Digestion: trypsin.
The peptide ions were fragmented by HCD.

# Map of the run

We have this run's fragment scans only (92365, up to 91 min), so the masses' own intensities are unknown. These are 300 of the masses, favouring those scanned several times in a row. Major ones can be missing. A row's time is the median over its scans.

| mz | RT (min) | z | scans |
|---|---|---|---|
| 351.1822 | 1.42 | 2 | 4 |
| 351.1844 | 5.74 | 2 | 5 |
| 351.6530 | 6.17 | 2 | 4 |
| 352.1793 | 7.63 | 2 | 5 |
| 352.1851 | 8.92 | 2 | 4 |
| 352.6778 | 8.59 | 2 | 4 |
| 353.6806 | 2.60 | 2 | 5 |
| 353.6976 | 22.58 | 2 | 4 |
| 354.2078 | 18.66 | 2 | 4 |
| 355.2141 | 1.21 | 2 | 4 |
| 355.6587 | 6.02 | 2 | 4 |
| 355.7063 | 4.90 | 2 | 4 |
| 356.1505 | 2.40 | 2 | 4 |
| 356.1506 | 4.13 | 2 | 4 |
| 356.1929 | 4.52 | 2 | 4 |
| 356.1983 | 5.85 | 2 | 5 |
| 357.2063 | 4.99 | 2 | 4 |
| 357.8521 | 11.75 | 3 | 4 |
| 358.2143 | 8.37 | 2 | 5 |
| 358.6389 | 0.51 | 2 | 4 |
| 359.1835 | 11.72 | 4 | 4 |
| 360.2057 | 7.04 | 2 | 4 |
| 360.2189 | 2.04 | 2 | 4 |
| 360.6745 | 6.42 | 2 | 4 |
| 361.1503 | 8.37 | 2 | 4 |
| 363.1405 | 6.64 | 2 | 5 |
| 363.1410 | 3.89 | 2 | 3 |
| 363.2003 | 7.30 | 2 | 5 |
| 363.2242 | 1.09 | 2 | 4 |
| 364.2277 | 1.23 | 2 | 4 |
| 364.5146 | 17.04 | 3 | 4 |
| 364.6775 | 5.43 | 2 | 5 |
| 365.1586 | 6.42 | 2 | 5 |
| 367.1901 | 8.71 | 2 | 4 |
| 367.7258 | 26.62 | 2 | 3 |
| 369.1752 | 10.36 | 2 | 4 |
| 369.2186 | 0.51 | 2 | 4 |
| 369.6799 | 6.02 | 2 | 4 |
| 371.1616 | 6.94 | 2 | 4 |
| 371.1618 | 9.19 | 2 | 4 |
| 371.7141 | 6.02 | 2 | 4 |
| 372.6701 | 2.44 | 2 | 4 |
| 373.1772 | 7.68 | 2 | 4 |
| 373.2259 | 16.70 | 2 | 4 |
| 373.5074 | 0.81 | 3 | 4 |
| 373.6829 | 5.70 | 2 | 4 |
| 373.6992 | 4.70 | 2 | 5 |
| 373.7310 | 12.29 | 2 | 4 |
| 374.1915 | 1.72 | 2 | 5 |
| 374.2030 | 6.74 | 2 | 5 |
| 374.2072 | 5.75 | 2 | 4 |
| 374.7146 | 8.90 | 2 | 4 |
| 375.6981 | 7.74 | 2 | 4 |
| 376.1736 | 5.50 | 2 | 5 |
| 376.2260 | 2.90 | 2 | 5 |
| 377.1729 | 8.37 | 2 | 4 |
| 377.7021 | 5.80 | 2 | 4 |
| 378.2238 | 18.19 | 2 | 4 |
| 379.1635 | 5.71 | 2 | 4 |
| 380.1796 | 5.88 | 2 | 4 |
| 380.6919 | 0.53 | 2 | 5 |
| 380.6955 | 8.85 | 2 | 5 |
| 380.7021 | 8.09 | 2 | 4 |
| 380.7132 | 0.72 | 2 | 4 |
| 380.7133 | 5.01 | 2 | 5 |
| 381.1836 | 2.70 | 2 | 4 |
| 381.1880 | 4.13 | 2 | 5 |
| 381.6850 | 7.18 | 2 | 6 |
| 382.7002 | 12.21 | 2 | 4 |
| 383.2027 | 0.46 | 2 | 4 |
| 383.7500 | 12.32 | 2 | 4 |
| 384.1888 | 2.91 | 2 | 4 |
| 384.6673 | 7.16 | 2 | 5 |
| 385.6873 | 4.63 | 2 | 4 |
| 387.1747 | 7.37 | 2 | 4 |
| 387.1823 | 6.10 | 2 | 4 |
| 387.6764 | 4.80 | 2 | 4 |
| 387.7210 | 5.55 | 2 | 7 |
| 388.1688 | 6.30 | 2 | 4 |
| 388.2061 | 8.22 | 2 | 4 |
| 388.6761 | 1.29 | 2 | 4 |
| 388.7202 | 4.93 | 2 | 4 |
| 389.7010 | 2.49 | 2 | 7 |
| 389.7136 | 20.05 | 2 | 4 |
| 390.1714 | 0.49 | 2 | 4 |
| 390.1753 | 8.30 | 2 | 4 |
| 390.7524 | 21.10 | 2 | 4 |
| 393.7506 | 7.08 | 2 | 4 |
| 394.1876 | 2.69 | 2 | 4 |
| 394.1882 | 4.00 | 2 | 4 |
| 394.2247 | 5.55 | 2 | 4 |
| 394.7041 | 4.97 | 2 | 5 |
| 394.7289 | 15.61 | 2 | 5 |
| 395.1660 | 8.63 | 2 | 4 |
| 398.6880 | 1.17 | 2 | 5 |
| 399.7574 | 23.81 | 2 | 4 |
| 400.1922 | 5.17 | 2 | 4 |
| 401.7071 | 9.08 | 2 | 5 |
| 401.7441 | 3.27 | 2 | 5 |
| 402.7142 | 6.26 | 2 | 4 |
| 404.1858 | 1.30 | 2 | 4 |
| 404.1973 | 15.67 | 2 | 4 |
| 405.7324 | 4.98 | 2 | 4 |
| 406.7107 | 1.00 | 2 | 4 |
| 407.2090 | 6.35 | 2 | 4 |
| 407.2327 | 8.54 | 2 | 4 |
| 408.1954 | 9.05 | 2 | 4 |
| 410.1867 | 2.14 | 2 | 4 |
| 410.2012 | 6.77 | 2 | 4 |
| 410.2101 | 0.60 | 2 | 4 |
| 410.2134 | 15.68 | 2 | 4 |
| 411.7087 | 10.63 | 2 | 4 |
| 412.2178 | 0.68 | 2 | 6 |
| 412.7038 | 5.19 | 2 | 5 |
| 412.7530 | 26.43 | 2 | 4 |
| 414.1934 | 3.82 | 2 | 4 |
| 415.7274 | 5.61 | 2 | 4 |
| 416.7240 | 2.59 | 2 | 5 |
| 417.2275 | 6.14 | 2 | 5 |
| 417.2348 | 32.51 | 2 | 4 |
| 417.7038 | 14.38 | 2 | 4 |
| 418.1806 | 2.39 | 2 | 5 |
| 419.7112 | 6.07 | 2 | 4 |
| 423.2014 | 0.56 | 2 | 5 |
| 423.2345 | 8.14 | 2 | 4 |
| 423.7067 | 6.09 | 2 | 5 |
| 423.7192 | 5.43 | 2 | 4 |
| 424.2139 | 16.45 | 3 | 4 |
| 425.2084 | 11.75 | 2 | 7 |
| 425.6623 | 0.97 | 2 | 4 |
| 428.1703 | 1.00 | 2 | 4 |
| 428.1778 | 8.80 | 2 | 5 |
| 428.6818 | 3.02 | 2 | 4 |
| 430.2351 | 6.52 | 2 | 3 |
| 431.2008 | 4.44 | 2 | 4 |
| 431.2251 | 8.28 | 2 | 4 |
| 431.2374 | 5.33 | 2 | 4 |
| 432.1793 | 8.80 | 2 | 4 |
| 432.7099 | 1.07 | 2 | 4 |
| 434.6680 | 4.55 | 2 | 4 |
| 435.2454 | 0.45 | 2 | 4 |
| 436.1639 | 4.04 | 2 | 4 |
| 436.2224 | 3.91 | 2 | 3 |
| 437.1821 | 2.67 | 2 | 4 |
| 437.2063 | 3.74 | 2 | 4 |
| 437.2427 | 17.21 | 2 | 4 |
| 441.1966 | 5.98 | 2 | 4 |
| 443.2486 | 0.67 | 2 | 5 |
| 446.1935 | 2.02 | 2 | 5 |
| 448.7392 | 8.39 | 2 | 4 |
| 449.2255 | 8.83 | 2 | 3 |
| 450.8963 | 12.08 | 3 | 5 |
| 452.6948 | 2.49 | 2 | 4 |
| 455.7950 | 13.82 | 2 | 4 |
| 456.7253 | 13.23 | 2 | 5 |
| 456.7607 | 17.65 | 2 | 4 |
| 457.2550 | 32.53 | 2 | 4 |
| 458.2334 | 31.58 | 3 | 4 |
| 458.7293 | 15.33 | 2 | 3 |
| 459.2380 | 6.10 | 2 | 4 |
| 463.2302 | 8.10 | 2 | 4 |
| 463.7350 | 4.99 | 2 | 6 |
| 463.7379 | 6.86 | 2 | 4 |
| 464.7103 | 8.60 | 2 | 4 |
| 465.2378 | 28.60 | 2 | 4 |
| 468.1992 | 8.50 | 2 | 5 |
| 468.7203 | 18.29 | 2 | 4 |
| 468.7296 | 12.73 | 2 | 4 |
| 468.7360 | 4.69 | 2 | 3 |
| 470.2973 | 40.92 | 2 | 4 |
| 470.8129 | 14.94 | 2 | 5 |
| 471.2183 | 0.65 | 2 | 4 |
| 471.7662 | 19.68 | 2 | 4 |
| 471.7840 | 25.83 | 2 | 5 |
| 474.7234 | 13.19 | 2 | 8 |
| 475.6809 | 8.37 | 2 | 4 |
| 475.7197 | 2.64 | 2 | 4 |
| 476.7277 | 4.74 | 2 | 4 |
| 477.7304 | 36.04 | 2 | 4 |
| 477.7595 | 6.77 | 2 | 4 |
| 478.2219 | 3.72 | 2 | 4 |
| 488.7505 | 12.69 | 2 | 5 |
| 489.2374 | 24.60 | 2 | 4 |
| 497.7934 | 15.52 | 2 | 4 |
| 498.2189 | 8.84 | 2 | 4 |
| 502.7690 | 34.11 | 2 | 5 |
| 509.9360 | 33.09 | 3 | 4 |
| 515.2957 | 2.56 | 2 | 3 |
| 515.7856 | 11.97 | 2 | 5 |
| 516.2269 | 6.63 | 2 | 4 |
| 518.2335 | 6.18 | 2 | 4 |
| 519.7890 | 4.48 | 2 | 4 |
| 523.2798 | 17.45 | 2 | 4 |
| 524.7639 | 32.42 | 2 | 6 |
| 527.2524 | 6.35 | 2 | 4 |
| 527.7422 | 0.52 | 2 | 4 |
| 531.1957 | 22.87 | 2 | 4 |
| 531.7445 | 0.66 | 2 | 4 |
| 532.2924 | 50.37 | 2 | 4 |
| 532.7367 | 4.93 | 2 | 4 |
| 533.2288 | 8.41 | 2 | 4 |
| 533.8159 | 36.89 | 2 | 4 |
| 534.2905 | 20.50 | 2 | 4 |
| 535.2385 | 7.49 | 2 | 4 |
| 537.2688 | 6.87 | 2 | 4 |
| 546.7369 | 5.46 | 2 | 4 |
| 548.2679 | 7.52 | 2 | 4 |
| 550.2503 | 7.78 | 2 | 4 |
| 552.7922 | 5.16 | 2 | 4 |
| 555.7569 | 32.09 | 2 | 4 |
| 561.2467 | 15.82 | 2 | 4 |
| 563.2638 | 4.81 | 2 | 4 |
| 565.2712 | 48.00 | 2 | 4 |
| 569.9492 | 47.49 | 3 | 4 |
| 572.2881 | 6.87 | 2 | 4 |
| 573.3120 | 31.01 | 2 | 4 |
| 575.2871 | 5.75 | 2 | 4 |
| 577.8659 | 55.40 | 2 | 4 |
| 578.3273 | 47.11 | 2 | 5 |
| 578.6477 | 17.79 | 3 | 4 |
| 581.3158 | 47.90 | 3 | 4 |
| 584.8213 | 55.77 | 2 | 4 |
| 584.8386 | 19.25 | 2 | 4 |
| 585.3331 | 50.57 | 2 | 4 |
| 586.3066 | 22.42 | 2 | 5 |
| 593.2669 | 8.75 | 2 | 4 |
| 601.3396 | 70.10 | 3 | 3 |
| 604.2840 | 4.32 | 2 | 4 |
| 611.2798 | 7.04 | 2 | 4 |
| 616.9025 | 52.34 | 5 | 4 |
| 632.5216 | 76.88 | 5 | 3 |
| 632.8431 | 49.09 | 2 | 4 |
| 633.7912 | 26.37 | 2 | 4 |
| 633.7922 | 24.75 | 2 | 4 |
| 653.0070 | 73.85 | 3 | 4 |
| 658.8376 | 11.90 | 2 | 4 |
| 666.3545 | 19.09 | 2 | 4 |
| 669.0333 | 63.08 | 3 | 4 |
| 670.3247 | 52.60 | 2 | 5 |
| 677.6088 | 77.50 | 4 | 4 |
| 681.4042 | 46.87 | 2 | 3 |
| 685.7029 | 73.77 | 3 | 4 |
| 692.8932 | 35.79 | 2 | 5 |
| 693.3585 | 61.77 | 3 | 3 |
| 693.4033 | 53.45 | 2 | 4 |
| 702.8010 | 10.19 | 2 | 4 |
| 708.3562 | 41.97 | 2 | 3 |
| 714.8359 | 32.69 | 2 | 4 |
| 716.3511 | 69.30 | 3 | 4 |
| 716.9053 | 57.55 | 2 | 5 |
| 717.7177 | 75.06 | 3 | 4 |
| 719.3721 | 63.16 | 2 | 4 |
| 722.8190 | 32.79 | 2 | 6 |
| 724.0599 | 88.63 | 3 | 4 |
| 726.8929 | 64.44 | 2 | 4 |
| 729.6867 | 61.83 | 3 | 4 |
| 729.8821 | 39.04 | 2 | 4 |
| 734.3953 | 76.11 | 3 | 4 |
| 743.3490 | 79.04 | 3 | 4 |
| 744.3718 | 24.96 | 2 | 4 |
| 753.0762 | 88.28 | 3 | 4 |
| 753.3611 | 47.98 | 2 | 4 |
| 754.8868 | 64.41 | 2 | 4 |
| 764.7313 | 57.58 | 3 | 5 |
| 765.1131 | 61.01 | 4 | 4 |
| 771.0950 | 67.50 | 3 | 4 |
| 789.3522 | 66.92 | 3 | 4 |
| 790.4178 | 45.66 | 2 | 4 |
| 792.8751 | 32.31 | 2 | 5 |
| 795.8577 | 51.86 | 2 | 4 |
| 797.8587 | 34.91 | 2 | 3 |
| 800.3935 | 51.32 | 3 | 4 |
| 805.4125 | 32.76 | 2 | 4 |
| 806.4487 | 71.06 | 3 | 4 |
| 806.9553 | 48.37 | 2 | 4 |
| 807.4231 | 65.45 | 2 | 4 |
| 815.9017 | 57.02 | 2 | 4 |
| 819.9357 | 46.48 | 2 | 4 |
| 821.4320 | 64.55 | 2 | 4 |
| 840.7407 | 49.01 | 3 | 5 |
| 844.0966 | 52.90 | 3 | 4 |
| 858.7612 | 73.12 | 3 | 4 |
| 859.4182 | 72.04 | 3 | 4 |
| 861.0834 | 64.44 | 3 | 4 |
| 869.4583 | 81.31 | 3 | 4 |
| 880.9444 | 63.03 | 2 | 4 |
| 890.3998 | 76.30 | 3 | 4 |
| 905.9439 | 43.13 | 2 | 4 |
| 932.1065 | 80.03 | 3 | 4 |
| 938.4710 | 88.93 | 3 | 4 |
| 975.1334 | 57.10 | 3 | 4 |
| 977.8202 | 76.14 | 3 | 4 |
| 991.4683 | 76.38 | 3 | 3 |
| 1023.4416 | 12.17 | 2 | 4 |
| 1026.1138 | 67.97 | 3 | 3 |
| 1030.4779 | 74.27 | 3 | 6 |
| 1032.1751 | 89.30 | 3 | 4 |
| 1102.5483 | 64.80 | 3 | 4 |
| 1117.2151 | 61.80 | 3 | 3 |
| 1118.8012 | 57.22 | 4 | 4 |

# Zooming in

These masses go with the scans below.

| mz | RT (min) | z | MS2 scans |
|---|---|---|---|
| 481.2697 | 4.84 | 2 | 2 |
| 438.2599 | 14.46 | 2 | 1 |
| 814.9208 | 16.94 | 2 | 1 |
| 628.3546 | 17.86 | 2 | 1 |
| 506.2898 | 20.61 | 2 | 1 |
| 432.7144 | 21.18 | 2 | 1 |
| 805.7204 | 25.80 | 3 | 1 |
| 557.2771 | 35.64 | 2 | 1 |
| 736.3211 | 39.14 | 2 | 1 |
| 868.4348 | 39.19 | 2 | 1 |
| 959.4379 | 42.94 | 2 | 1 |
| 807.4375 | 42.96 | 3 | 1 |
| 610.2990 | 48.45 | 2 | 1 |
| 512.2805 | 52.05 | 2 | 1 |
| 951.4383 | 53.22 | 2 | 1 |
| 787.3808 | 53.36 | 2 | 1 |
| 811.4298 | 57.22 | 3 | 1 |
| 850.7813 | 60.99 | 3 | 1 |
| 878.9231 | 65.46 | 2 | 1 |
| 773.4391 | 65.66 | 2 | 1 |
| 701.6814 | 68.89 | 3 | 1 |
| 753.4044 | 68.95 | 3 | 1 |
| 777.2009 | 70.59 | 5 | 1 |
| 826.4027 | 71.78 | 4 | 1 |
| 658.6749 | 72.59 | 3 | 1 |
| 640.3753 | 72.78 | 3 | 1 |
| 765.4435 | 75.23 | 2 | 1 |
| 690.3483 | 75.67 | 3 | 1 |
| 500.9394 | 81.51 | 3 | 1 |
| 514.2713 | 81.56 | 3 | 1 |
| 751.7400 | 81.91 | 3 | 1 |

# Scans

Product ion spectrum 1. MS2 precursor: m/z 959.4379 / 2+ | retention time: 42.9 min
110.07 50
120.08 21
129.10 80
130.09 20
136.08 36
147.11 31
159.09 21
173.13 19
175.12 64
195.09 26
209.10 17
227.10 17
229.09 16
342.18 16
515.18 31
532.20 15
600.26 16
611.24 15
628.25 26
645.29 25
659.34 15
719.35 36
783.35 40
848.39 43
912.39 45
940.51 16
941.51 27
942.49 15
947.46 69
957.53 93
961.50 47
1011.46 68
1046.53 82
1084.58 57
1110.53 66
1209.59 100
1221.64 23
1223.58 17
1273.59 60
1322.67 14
Hits: {"SSENNLYVVEGM[+15.9949]QFER": "very likely"}
Ion assignments: 120.08 [imm(F)]; 136.08 [imm(Y)]; 175.12 [y1]; 342.18 [int NNL]; 515.18 [b5-17]; 532.20 [b5]; 628.25 [b6-17]; 645.29 [b6]; 719.35 [y6-64]; 783.35 [y6]; 848.39 [y7-64]; 912.39 [y7]; 947.46 [y8-64]; 1011.46 [y8]; 1046.53 [y9-64]; 1110.53 [y9]; 1209.59 [y10-64]; 1273.59 [y10]; 1322.67 [y11-64]

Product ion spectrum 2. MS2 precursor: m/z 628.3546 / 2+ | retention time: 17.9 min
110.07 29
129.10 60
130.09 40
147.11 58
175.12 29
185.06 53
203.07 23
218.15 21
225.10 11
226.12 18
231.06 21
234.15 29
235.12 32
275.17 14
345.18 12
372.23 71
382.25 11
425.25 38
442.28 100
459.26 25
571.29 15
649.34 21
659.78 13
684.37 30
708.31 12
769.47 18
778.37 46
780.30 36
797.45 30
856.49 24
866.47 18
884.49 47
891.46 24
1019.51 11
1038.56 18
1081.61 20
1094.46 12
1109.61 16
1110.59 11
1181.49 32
Hits: {"VRGEEIISPGAK": "near certain"}
Ion assignments: 129.10 [y1-18]; 130.09 [y1-17]; 147.11 [y1]; 218.15 [y2]; 226.12 [int PGA]; 275.17 [y3]; 372.23 [y4]; 459.26 [y5]; 571.29 [b5]; 684.37 [b6]; 769.47 [a7]; 797.45 [b7]; 856.49 [a8]; 866.47 [b8-18]; 884.49 [b8]; 1038.56 [b10]; 1081.61 [a11]; 1109.61 [b11]

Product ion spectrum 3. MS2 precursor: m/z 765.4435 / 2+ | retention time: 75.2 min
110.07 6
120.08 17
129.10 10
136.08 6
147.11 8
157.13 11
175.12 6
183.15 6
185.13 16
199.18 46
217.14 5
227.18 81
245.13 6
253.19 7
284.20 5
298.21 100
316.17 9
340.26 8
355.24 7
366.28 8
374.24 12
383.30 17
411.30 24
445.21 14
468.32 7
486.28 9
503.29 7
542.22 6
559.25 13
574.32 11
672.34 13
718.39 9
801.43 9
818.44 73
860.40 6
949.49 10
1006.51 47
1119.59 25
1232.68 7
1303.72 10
Hits: {"LLALLGMPFAENIK": "near certain"}
Ion assignments: 120.08 [imm(F)]; 129.10 [y1-18]; 147.11 [y1]; 157.13 [int LA-28]; 185.13 [int LA]; 199.18 [a2]; 217.14 [int PF-28]; 227.18 [b2]; 245.13 [int PF]; 284.20 [int LLG]; 298.21 [b3]; 316.17 [int PFA]; 355.24 [int ALLG]; 374.24 [y3]; 383.30 [a4]; 411.30 [b4]; 445.21 [int PFAE]; 503.29 [y4]; 559.25 [int PFAEN]; 574.32 [y5]; 672.34 [int PFAENI]; 818.44 [y7]; 949.49 [y8]; 1006.51 [y9]; 1119.59 [y10]; 1232.68 [y11]; 1303.72 [y12]

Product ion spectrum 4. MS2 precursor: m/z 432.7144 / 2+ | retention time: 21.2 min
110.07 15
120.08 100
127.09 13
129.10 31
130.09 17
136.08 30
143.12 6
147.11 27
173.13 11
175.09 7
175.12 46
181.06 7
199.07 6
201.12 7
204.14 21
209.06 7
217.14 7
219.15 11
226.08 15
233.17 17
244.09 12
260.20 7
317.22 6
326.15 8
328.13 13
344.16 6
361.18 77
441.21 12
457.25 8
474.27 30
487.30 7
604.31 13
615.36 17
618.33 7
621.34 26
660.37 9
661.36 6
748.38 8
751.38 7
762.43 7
Hits: {"ENFIGER": "very likely"}
Ion assignments: 120.08 [imm(F)]; 175.12 [y1]; 226.08 [b2-18]; 244.09 [b2]; 344.16 [y3-17]; 361.18 [y3]; 474.27 [y4]; 604.31 [y5-17]; 621.34 [y5]

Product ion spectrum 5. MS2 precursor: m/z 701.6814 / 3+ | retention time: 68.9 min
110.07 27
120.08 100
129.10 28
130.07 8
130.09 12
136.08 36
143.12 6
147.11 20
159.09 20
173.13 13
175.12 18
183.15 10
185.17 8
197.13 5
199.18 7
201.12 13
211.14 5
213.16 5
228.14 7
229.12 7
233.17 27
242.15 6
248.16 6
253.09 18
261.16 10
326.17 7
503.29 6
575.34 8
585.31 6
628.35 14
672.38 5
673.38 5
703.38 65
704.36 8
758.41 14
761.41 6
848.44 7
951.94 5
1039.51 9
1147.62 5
Hits: {"KGNPYSFWAFFPDGLTGAK": "toss-up"}
Ion assignments: 120.08 [imm(F)]; 129.10 [y1-18]; 130.09 [y1-17]; 136.08 [imm(Y)]; 147.11 [y1]; 159.09 [imm(W)]; 201.12 [y2-17]; 758.41 [y8]

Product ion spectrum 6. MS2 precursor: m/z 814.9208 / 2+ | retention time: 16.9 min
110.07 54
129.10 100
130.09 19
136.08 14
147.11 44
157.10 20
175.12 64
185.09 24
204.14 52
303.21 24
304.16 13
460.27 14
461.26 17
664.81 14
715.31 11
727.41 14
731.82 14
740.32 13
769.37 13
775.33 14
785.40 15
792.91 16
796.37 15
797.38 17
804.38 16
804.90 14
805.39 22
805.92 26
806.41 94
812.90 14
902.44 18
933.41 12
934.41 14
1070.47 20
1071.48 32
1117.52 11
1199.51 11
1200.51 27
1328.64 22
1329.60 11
Hits: {"RLLETNPTNESQAR": "very likely"}
Ion assignments: 175.12 [y1]; 727.41 [b6]; 805.39 [y7]; 805.92 [precursor-18^2+]; 806.41 [precursor-17^2+]; 902.44 [y8]; 1117.52 [y10]

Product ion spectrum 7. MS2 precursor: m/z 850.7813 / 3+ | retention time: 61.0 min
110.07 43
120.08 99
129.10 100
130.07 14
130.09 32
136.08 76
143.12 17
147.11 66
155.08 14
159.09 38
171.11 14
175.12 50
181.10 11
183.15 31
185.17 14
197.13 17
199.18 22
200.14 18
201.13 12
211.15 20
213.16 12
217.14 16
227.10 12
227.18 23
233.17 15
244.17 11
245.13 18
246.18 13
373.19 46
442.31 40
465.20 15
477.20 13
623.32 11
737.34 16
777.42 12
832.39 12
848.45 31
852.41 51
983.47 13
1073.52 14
Hits: {"KYDLVSAAPFQASDIM[+15.9949]NLQPVVK": "toss-up"}
Ion assignments: 120.08 [imm(F)]; 129.10 [y1-18]; 130.09 [y1-17]; 136.08 [imm(Y)]; 147.11 [y1]; 246.18 [y2]; 373.19 [int PFQ]; 442.31 [y4]; 777.42 [b7]; 848.45 [b8]

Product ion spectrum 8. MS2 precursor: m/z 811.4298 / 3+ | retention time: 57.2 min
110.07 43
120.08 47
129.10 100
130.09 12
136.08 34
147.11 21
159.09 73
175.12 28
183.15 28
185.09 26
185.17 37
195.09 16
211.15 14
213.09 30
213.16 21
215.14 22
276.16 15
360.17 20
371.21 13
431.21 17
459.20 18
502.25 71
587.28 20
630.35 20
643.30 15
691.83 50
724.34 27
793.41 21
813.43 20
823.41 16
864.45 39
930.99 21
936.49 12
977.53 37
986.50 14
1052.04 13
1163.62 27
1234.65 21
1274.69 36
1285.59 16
Hits: {"KVVDLQEELDIDVLVHGEPER": "very likely"}
Ion assignments: 110.07 [imm(H)]; 175.12 [y1]; 211.15 [b2-17]; 587.28 [y5]; 724.34 [y6]; 823.41 [y7]; 936.49 [y8]

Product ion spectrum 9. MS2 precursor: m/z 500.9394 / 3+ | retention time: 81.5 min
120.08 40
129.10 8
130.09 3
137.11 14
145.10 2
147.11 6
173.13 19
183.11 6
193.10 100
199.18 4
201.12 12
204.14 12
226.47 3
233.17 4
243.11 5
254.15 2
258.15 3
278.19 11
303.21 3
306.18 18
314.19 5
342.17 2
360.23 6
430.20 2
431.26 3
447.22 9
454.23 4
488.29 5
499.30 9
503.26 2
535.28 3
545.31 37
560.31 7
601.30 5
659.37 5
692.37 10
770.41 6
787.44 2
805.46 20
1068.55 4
Hits: {"DLAT[-18.0106]AFIQVLGNEK": "toss-up", "D[-18.0106]LATAFIQVLGNEK": "toss-up"}
Same sequence; the site is what is uncertain.
Ion assignments (first sequence): 120.08 [imm(F)]; 129.10 [y1-18]; 130.09 [y1-17]; 147.11 [y1]; 201.12 [a2]; 258.15 [y2-18]; 430.20 [y4-17]; 447.22 [y4]; 454.23 [b5]; 488.29 [int FIQV]; 560.31 [y5]; 601.30 [b6]; 659.37 [y6]; 770.41 [y7-17]; 787.44 [y7]

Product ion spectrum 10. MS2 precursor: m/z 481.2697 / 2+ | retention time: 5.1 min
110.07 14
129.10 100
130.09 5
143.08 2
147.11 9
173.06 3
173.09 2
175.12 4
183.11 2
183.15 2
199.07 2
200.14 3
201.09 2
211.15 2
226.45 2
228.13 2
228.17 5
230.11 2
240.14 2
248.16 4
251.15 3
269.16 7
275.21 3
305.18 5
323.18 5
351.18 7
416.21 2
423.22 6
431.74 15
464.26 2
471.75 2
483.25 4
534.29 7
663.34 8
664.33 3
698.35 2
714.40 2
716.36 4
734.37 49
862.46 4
Hits: {"VKAETQGTK": "near certain"}
Ion assignments: 129.10 [y1-18]; 130.09 [y1-17]; 147.11 [y1]; 173.09 [int AE-28]; 200.14 [int KA]; 201.09 [int AE]; 211.15 [b2-17]; 228.17 [b2]; 230.11 [int TQ]; 248.16 [y2]; 305.18 [y3]; 416.21 [y4-17]; 423.22 [y8-17^2+]; 431.74 [y8^2+]; 534.29 [y5]; 663.34 [y6]; 716.36 [y7-18]; 734.37 [y7]; 862.46 [y8]

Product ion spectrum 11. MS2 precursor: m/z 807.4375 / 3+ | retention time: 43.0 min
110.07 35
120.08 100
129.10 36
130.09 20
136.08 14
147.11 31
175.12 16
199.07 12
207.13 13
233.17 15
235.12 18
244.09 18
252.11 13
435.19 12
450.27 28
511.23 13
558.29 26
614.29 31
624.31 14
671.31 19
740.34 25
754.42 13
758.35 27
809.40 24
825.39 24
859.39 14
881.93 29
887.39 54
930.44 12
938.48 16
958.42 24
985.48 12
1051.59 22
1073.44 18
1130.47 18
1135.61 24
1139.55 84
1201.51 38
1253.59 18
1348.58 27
Hits: {"RSSYILNSTLPHPSLPVPANEK": "toss-up"}
Ion assignments: 110.07 [imm(H)]; 129.10 [y1-18]; 130.09 [y1-17]; 136.08 [imm(Y)]; 147.11 [y1]; 558.29 [y5]; 754.42 [y7]; 1051.59 [y10]; 1135.61 [b10]

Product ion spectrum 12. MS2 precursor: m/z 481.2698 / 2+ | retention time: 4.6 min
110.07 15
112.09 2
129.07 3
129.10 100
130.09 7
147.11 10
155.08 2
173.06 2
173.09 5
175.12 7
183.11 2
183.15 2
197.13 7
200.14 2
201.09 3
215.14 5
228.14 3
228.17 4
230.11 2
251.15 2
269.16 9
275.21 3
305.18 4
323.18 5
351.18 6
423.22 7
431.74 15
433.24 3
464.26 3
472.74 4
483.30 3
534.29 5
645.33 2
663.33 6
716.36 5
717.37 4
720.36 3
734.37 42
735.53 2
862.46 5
Same precursor as scan 10. Shared peaks include that scan's b2, y1, y3, y5, y6, y7, y8 and y8^2+.
Hits: {"VKAETQGTK": "near certain"}
Ion assignments: 129.10 [y1-18]; 130.09 [y1-17]; 147.11 [y1]; 228.17 [b2]; 305.18 [y3]; 423.22 [y8-17^2+]; 431.74 [y8^2+]; 433.24 [y4]; 534.29 [y5]; 645.33 [y6-18]; 663.33 [y6]; 716.36 [y7-18]; 734.37 [y7]; 862.46 [y8]

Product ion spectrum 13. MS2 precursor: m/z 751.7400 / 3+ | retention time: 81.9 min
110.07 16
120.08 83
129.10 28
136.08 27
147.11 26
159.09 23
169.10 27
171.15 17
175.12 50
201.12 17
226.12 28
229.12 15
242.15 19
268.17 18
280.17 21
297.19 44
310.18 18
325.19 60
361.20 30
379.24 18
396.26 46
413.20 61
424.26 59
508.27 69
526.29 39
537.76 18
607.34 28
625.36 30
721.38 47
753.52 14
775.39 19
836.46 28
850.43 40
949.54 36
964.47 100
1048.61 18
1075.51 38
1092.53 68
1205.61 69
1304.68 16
Hits: {"VGPAVPSIDLVLQNENVFWR": "near certain"}
Ion assignments: 120.08 [imm(F)]; 129.10 [a2]; 159.09 [imm(W)]; 169.10 [int PA]; 175.12 [y1]; 201.12 [int SI]; 226.12 [int GPA]; 229.12 [int ID]; 242.15 [int LQ]; 268.17 [int PAV]; 297.19 [a4]; 325.19 [b4]; 361.20 [y2]; 396.26 [a5]; 413.20 [int PSID]; 424.26 [b5]; 508.27 [y3]; 526.29 [int PSIDL]; 537.76 [y8-18^2+]; 607.34 [y4]; 625.36 [int PSIDLV]; 721.38 [y5]; 836.46 [b9]; 850.43 [y6]; 949.54 [b10]; 964.47 [y7]; 1048.61 [b11]; 1075.51 [y8-17]; 1092.53 [y8]; 1205.61 [y9]; 1304.68 [y10]

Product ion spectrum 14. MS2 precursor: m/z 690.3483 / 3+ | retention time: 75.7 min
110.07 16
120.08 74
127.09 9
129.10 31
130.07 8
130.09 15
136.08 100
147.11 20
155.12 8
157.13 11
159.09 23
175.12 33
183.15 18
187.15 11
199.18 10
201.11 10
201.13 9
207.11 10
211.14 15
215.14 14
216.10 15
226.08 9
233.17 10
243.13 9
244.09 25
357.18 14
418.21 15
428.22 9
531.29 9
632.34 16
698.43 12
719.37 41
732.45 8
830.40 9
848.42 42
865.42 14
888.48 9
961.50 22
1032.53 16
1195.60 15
Hits: {"NELAMTTLYALESTINER": "near certain"}
Ion assignments: 136.08 [imm(Y)]; 175.12 [y1]; 187.15 [int TL-28]; 215.14 [int TL]; 216.10 [a2]; 226.08 [b2-18]; 243.13 [int EL]; 244.09 [b2]; 357.18 [b3]; 418.21 [y3]; 428.22 [b4]; 531.29 [y4]; 632.34 [y5]; 719.37 [y6]; 830.40 [y7-18]; 848.42 [y7]; 961.50 [y8]; 1032.53 [y9]; 1195.60 [y10]

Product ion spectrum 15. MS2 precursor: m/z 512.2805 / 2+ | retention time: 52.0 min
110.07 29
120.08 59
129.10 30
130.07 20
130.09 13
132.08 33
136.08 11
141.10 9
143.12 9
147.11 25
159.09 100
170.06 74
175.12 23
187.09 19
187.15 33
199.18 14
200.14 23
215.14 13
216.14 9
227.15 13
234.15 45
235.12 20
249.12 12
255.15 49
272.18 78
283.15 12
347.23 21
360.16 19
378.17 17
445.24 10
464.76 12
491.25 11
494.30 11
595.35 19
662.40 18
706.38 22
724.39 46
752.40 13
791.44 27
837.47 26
Hits: {"WIETFLSK": "near certain"}
Ion assignments: 120.08 [imm(F)]; 129.10 [y1-18]; 130.09 [y1-17]; 147.11 [y1]; 159.09 [imm(W)]; 216.14 [y2-18]; 234.15 [y2]; 249.12 [int TF]; 272.18 [a2]; 347.23 [y3]; 360.16 [int ETF-18]; 378.17 [int ETF]; 491.25 [int IETF]; 494.30 [y4]; 595.35 [y5]; 706.38 [y6-18]; 724.39 [y6]; 837.47 [y7]

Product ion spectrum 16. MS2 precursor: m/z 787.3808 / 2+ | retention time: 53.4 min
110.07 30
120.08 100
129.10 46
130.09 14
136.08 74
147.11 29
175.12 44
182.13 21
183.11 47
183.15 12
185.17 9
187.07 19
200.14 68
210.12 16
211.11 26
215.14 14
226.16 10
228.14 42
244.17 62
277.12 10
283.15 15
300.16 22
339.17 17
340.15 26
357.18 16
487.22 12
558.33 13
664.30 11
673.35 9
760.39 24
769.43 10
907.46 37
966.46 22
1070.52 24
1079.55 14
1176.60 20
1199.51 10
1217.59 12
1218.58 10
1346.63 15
Hits: {"QVEFYFSDSNLPK": "near certain"}
Ion assignments: 120.08 [imm(F)]; 129.10 [y1-18]; 130.09 [y1-17]; 136.08 [imm(Y)]; 147.11 [y1]; 200.14 [a2]; 210.12 [b2-18]; 211.11 [b2-17]; 226.16 [y2-18]; 228.14 [b2]; 244.17 [y2]; 277.12 [int EF]; 339.17 [b3-18]; 340.15 [b3-17]; 357.18 [b3]; 487.22 [b4-17]; 558.33 [y5]; 673.35 [y6]; 760.39 [y7]; 907.46 [y8]; 1070.52 [y9]; 1199.51 [b10-18]; 1217.59 [y10]; 1346.63 [y11]

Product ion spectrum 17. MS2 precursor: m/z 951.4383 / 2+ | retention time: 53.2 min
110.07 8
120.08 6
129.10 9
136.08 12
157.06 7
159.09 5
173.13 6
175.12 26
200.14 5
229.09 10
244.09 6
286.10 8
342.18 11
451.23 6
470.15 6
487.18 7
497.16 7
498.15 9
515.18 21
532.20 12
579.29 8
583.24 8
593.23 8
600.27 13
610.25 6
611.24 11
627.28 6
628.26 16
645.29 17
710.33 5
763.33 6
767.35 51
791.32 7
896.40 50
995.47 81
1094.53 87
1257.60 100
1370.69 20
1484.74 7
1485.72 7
Against scan 1, this peptide measures about 16.00 Da lighter. Shared peaks include scan 1's b5, b6 and y1. Moved by the same mass: that scan's y6 to 767.35, y7 to 896.40, y8 to 995.47, y9 to 1094.53, y10 to 1257.60.
Hits: {"SSENNLYVVEGMQFER": "near certain"}
Ion assignments: 120.08 [imm(F)]; 136.08 [imm(Y)]; 157.06 [b2-18]; 175.12 [y1]; 229.09 [int NN]; 244.09 [int EN]; 286.10 [b3-18]; 342.18 [int NNL]; 451.23 [y3]; 515.18 [b5-17]; 532.20 [b5]; 579.29 [y4]; 627.28 [b6-18]; 628.26 [b6-17]; 645.29 [b6]; 710.33 [y5]; 767.35 [y6]; 791.32 [b7-17]; 896.40 [y7]; 995.47 [y8]; 1094.53 [y9]; 1257.60 [y10]; 1370.69 [y11]

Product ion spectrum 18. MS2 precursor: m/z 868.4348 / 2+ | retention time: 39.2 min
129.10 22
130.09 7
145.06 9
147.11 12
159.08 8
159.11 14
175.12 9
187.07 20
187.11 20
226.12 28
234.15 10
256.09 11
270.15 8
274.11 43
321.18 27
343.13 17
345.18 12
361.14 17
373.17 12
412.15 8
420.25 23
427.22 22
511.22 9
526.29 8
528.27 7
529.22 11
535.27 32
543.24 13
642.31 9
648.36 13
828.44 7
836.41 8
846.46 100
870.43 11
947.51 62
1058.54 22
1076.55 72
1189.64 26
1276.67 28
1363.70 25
Hits: {"VSGESSIETPTIDVSSK": "toss-up", "VSGESSLETPTIDVSSK": "toss-up"}
Mass alone cannot separate the I and L versions.
Ion assignments (first sequence): 129.10 [y1-18]; 130.09 [y1-17]; 145.06 [int SG]; 147.11 [y1]; 159.08 [int GE-28]; 159.11 [a2]; 187.07 [int GE]; 187.11 [b2]; 226.12 [b3-18]; 234.15 [y2]; 256.09 [int SGE-18]; 274.11 [int SGE]; 321.18 [y3]; 345.18 [a4]; 361.14 [int SGES]; 373.17 [b4]; 420.25 [y4]; 427.22 [int PTID]; 526.29 [int PTIDV]; 529.22 [b6-18]; 535.27 [y5]; 642.31 [b7-18]; 648.36 [y6]; 846.46 [y8]; 947.51 [y9]; 1058.54 [y10-18]; 1076.55 [y10]; 1189.64 [y11]; 1276.67 [y12]; 1363.70 [y13]

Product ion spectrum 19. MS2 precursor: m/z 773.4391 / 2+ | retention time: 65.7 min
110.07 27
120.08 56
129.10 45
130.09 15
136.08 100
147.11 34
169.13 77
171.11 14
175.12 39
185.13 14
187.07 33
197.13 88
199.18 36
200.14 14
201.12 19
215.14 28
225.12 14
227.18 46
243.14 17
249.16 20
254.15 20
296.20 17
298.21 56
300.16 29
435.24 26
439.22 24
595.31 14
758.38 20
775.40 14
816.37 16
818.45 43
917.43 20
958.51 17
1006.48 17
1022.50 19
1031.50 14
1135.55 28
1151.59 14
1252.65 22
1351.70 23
Against scan 3, the neutral mass is about 15.99 Da heavier. Recurring here: scan 3's b2, b3, y1 and y7. Moved by the same mass: scan 3's y9 to 1022.50.
Hits: {"LLALLGM[+15.9949]PFAENIK": "very likely"}
Ion assignments: 120.08 [imm(F)]; 129.10 [y1-18]; 130.09 [y1-17]; 147.11 [y1]; 199.18 [a2]; 227.18 [b2]; 298.21 [b3]; 818.45 [y7]; 958.51 [y9-64]; 1022.50 [y9]
Apparently also in the isolation window: EGLLETFYGVYEK (2+, m/z 774.39): 187.07 [b2]; 300.16 [b3]; 439.22 [y3]; 595.31 [y5]; 758.38 [y6]

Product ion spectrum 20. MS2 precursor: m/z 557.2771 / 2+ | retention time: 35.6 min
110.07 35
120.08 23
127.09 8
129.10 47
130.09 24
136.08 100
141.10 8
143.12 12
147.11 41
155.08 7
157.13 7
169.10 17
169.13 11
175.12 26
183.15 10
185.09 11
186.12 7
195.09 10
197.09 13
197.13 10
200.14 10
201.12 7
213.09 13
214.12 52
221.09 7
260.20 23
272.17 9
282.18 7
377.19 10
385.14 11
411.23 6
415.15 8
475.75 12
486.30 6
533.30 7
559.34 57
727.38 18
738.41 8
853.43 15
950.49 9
Hits: {"YPDSDIYLK": "near certain"}
Ion assignments: 129.10 [y1-18]; 130.09 [y1-17]; 136.08 [imm(Y)]; 147.11 [y1]; 260.20 [y2]; 415.15 [int PDSD]; 475.75 [y8^2+]; 738.41 [y6]; 853.43 [y7]; 950.49 [y8]

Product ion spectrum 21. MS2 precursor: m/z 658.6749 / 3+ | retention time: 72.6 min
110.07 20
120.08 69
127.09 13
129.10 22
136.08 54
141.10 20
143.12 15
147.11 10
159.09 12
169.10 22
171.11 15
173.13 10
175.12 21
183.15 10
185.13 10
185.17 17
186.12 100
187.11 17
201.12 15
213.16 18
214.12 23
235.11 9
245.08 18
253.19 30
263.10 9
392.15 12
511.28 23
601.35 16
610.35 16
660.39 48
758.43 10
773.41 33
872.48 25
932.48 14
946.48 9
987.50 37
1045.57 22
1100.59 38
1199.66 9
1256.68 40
Hits: {"NVEDFIGVLDVYVHQAR": "near certain"}
Ion assignments: 110.07 [imm(H)]; 120.08 [imm(F)]; 136.08 [imm(Y)]; 143.12 [int IG-28]; 171.11 [int IG]; 175.12 [y1]; 185.17 [int VL-28]; 186.12 [a2]; 213.16 [int VL]; 214.12 [b2]; 235.11 [int DF-28]; 245.08 [int ED]; 263.10 [int DF]; 392.15 [int EDF]; 511.28 [y4]; 610.35 [y5]; 773.41 [y6]; 872.48 [y7]; 1100.59 [y9]; 1199.66 [y10]; 1256.68 [y11]

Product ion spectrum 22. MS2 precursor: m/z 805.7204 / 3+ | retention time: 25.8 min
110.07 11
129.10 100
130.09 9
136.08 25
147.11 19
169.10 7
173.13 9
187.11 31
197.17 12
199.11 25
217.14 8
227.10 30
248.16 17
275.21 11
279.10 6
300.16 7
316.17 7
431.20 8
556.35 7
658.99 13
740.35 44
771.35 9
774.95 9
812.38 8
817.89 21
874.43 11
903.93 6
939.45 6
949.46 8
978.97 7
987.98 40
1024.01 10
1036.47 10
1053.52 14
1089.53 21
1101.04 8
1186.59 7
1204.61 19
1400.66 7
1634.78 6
Hits: {"DVPEPATDEEKPSASLTEEDKK": "very likely"}
Ion assignments: 129.10 [y1-18]; 130.09 [y1-17]; 147.11 [y1]; 187.11 [a2]; 275.21 [y2]; 903.93 [y16^2+]; 939.45 [y17^2+]; 978.97 [y18-18^2+]; 987.98 [y18^2+]; 1089.53 [y10-18]; 1101.04 [y20^2+]; 1186.59 [y11-18]; 1204.61 [y11]

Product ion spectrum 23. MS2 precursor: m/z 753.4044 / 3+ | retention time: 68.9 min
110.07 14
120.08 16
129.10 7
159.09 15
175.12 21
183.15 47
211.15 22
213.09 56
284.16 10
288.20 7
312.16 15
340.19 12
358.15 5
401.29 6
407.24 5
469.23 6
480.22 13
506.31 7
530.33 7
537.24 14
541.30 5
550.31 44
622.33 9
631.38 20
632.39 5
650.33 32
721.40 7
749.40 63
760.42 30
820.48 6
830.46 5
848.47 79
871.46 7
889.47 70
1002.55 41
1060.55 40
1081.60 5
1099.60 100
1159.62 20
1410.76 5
Hits: {"DAGVHGLVVPDVPLEETEILR": "near certain"}
Ion assignments: 110.07 [imm(H)]; 175.12 [y1]; 183.15 [int PL-28]; 211.15 [int PL]; 213.09 [int PD]; 288.20 [y2]; 312.16 [int VPD]; 340.19 [int PLE]; 401.29 [y3]; 407.24 [int VHGL]; 469.23 [int PLEE]; 480.22 [b5]; 530.33 [y4]; 537.24 [b6]; 541.30 [y9-18^2+]; 550.31 [y9^2+]; 622.33 [a7]; 631.38 [y5]; 650.33 [b7]; 721.40 [a8]; 749.40 [b8]; 760.42 [y6]; 830.46 [b9-18]; 848.47 [b9]; 871.46 [y7-18]; 889.47 [y7]; 1002.55 [y8]; 1060.55 [b11]; 1081.60 [y9-18]; 1099.60 [y9]; 1159.62 [b12]; 1410.76 [y12]

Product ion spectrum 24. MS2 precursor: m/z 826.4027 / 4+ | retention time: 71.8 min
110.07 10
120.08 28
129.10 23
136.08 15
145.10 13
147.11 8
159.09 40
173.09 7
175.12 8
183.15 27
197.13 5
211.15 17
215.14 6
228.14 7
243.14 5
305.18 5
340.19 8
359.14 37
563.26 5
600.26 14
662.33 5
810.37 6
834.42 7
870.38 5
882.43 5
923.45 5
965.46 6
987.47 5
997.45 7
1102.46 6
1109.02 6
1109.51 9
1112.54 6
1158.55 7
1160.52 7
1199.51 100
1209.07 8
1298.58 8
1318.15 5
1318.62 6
Hits: {"TAPLEGVAFTVEDFHSALEKYDFDSEVGTK": "very likely"}
Ion assignments: 110.07 [imm(H)]; 120.08 [imm(F)]; 129.10 [y1-18]; 136.08 [imm(Y)]; 145.10 [a2]; 147.11 [y1]; 173.09 [b2]; 228.14 [int GVA]; 305.18 [y3]; 340.19 [int PLE]; 882.43 [y8]; 997.45 [y9]; 1109.02 [y19^2+]; 1109.51 [y19^2+ isotope]; 1158.55 [y20^2+]; 1160.52 [y10]; 1209.07 [y21^2+]

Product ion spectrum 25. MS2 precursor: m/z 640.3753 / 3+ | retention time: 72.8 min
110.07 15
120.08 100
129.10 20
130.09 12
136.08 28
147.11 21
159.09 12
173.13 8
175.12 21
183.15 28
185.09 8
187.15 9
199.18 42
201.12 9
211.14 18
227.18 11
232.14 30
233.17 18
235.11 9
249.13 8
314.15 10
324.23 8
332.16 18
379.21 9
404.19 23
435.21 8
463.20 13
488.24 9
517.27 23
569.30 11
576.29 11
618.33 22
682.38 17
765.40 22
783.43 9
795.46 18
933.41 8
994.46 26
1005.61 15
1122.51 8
Hits: {"LPTVTTSTIPILLSTYAK": "very likely"}
Ion assignments: 129.10 [y1-18]; 130.09 [y1-17]; 136.08 [imm(Y)]; 147.11 [y1]; 183.15 [a2]; 201.12 [y2-17]; 211.14 [b2]; 324.23 [int IPI]; 569.30 [y5]; 682.38 [y6]; 783.43 [b8-18]; 795.46 [y7]; 1005.61 [y9]

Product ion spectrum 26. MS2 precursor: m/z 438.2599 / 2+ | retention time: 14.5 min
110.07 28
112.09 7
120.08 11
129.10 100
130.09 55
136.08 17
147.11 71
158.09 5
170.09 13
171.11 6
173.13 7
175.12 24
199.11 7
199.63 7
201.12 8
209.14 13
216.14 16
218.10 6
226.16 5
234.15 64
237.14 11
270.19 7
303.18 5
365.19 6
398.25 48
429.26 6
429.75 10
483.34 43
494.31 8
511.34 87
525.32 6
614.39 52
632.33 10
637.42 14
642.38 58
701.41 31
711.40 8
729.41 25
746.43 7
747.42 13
Hits: {"RIQLMSK": "very likely"}
Ion assignments: 112.09 [imm(R-17)]; 129.10 [y1-18]; 130.09 [y1-17]; 147.11 [y1]; 216.14 [y2-18]; 234.15 [y2]; 270.19 [b2]; 365.19 [y3]; 398.25 [b3]; 429.26 [precursor-18^2+]; 429.75 [precursor-17^2+]; 483.34 [a4]; 494.31 [b4-17]; 511.34 [b4]; 614.39 [a5]; 642.38 [b5]; 701.41 [a6]; 711.40 [b6-18]; 729.41 [b6]

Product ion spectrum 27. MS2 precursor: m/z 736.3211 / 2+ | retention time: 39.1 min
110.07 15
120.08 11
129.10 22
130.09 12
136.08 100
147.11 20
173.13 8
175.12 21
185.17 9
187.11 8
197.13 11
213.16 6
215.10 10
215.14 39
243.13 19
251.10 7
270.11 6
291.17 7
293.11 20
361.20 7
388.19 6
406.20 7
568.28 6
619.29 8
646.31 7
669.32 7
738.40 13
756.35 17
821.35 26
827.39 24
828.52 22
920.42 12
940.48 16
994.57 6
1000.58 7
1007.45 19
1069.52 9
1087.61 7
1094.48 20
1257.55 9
Hits: {"VDYSSVSDEEWR": "near certain"}
Ion assignments: 136.08 [imm(Y)]; 175.12 [y1]; 187.11 [a2]; 215.10 [b2]; 361.20 [y2]; 619.29 [y4]; 821.35 [y6]; 920.42 [y7]; 1007.45 [y8]; 1094.48 [y9]; 1257.55 [y10]

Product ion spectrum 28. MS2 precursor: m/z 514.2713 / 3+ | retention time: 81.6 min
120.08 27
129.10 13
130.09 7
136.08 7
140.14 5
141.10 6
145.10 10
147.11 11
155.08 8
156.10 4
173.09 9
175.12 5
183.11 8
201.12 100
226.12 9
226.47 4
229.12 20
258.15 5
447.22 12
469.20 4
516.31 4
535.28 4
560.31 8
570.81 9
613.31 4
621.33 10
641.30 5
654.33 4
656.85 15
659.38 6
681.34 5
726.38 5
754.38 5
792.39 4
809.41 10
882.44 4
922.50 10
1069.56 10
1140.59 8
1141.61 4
Hits: unknown

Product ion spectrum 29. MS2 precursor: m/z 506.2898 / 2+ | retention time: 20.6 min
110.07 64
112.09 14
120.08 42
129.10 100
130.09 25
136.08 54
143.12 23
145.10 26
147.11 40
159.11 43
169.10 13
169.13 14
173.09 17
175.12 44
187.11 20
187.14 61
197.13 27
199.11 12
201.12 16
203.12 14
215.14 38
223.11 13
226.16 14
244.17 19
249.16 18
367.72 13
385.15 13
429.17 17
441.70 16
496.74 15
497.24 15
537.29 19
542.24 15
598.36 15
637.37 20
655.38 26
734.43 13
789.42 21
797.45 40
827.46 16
Hits: {"YIPPPQAPK at M+1": "likely"}
Ion assignments: 129.10 [y1-18]; 130.09 [y1-17]; 136.08 [imm(Y)]; 147.11 [y1]; 226.16 [y2-18]; 244.17 [y2]; 249.16 [a2]; 367.72 [y7^2+]; 637.37 [y6]; 734.43 [y7]

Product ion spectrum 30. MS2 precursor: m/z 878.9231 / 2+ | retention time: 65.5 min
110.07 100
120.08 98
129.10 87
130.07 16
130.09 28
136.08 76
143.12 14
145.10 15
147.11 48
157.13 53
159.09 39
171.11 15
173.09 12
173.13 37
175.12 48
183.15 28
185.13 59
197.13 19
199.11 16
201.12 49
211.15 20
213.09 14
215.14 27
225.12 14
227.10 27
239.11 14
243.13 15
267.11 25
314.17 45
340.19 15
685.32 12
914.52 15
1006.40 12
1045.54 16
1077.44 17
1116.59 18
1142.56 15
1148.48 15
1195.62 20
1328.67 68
Hits: {"HEGFLGALGAFMSYEK": "toss-up"}
Ion assignments: 110.07 [imm(H)]; 120.08 [imm(F)]; 129.10 [y1-18]; 130.09 [y1-17]; 136.08 [imm(Y)]; 147.11 [y1]; 239.11 [a2]; 267.11 [b2]

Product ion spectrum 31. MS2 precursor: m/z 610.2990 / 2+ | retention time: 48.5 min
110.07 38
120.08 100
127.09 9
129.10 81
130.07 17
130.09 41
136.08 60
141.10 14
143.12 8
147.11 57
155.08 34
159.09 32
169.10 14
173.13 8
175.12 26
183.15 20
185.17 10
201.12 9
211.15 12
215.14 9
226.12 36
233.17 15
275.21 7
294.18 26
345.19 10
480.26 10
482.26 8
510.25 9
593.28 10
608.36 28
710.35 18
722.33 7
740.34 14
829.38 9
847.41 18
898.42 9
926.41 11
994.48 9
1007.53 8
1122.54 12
Hits: {"PGAFHTEWFK": "near certain"}
Ion assignments: 110.07 [imm(H)]; 120.08 [imm(F)]; 127.09 [a2]; 129.10 [y1-18]; 130.09 [y1-17]; 147.11 [y1]; 155.08 [b2]; 159.09 [imm(W)]; 226.12 [b3]; 294.18 [y2]; 480.26 [y3]; 482.26 [a5]; 510.25 [b5]; 593.28 [b6-18]; 710.35 [y5]; 722.33 [b7-18]; 740.34 [b7]; 847.41 [y6]; 926.41 [b8]; 994.48 [y7]; 1122.54 [y9]

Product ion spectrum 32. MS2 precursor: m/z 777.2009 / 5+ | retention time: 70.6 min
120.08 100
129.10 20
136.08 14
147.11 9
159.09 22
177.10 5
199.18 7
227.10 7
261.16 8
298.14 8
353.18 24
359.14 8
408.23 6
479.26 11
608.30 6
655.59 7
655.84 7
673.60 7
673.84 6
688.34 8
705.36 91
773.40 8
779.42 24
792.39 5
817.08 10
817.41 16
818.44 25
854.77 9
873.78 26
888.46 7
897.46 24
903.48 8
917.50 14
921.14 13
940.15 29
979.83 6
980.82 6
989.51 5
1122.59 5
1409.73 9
Hits: {"KPEDFAKYQAYELIHARWAMLGAAGFVIPEAFNK": "near certain"}
Ion assignments: 120.08 [imm(F)]; 129.10 [y1-18]; 136.08 [imm(Y)]; 147.11 [y1]; 159.09 [imm(W)]; 227.10 [b4-17^2+]; 261.16 [y2]; 298.14 [int PEA]; 353.18 [y6^2+]; 408.23 [y3]; 479.26 [y4]; 608.30 [y5]; 688.34 [b6]; 705.36 [y6]; 773.40 [b19^3+]; 792.39 [b13^2+]; 817.08 [b20^3+]; 817.41 [b20^3+ isotope]; 818.44 [y7]; 854.77 [b21^3+]; 873.78 [b22^3+]; 897.46 [b23^3+]; 917.50 [y8]; 921.14 [b24^3+]; 940.15 [b25^3+]; 1409.73 [b25^2+]

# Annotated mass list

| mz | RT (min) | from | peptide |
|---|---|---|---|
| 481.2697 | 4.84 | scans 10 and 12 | VKAETQGTK |
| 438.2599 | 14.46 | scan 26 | RIQLMSK |
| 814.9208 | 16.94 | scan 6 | RLLETNPTNESQAR |
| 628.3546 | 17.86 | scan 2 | VRGEEIISPGAK |
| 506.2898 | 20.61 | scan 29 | YIPPPQAPK at M+1 (uncertain) |
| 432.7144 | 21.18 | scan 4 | ENFIGER |
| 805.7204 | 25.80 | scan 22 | DVPEPATDEEKPSASLTEEDKK |
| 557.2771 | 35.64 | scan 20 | YPDSDIYLK |
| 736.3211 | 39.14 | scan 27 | VDYSSVSDEEWR |
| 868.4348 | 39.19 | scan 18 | VSGESSIETPTIDVSSK (I or L uncertain) |
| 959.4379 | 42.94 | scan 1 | SSENNLYVVEGM[+15.9949]QFER |
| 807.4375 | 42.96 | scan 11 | RSSYILNSTLPHPSLPVPANEK (uncertain) |
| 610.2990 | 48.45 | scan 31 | PGAFHTEWFK |
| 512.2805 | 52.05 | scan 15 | WIETFLSK |
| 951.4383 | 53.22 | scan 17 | SSENNLYVVEGMQFER |
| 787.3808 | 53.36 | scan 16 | QVEFYFSDSNLPK |
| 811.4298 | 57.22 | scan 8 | KVVDLQEELDIDVLVHGEPER |
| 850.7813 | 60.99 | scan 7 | KYDLVSAAPFQASDIM[+15.9949]NLQPVVK (uncertain) |
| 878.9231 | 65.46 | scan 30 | HEGFLGALGAFMSYEK (uncertain) |
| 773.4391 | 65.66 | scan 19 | LLALLGM[+15.9949]PFAENIK |
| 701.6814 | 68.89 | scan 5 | KGNPYSFWAFFPDGLTGAK (uncertain) |
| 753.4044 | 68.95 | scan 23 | DAGVHGLVVPDVPLEETEILR |
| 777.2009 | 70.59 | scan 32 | KPEDFAKYQAYELIHARWAMLGAAGFVIPEAFNK |
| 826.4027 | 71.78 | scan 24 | TAPLEGVAFTVEDFHSALEKYDFDSEVGTK |
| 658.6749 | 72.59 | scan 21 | NVEDFIGVLDVYVHQAR |
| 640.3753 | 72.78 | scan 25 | LPTVTTSTIPILLSTYAK |
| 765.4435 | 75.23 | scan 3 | LLALLGMPFAENIK |
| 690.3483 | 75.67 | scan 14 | NELAMTTLYALESTINER |
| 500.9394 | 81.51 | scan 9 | DLAT[-18.0106]AFIQVLGNEK (site uncertain) |
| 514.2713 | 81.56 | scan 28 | no label |
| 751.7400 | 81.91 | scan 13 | VGPAVPSIDLVLQNENVFWR |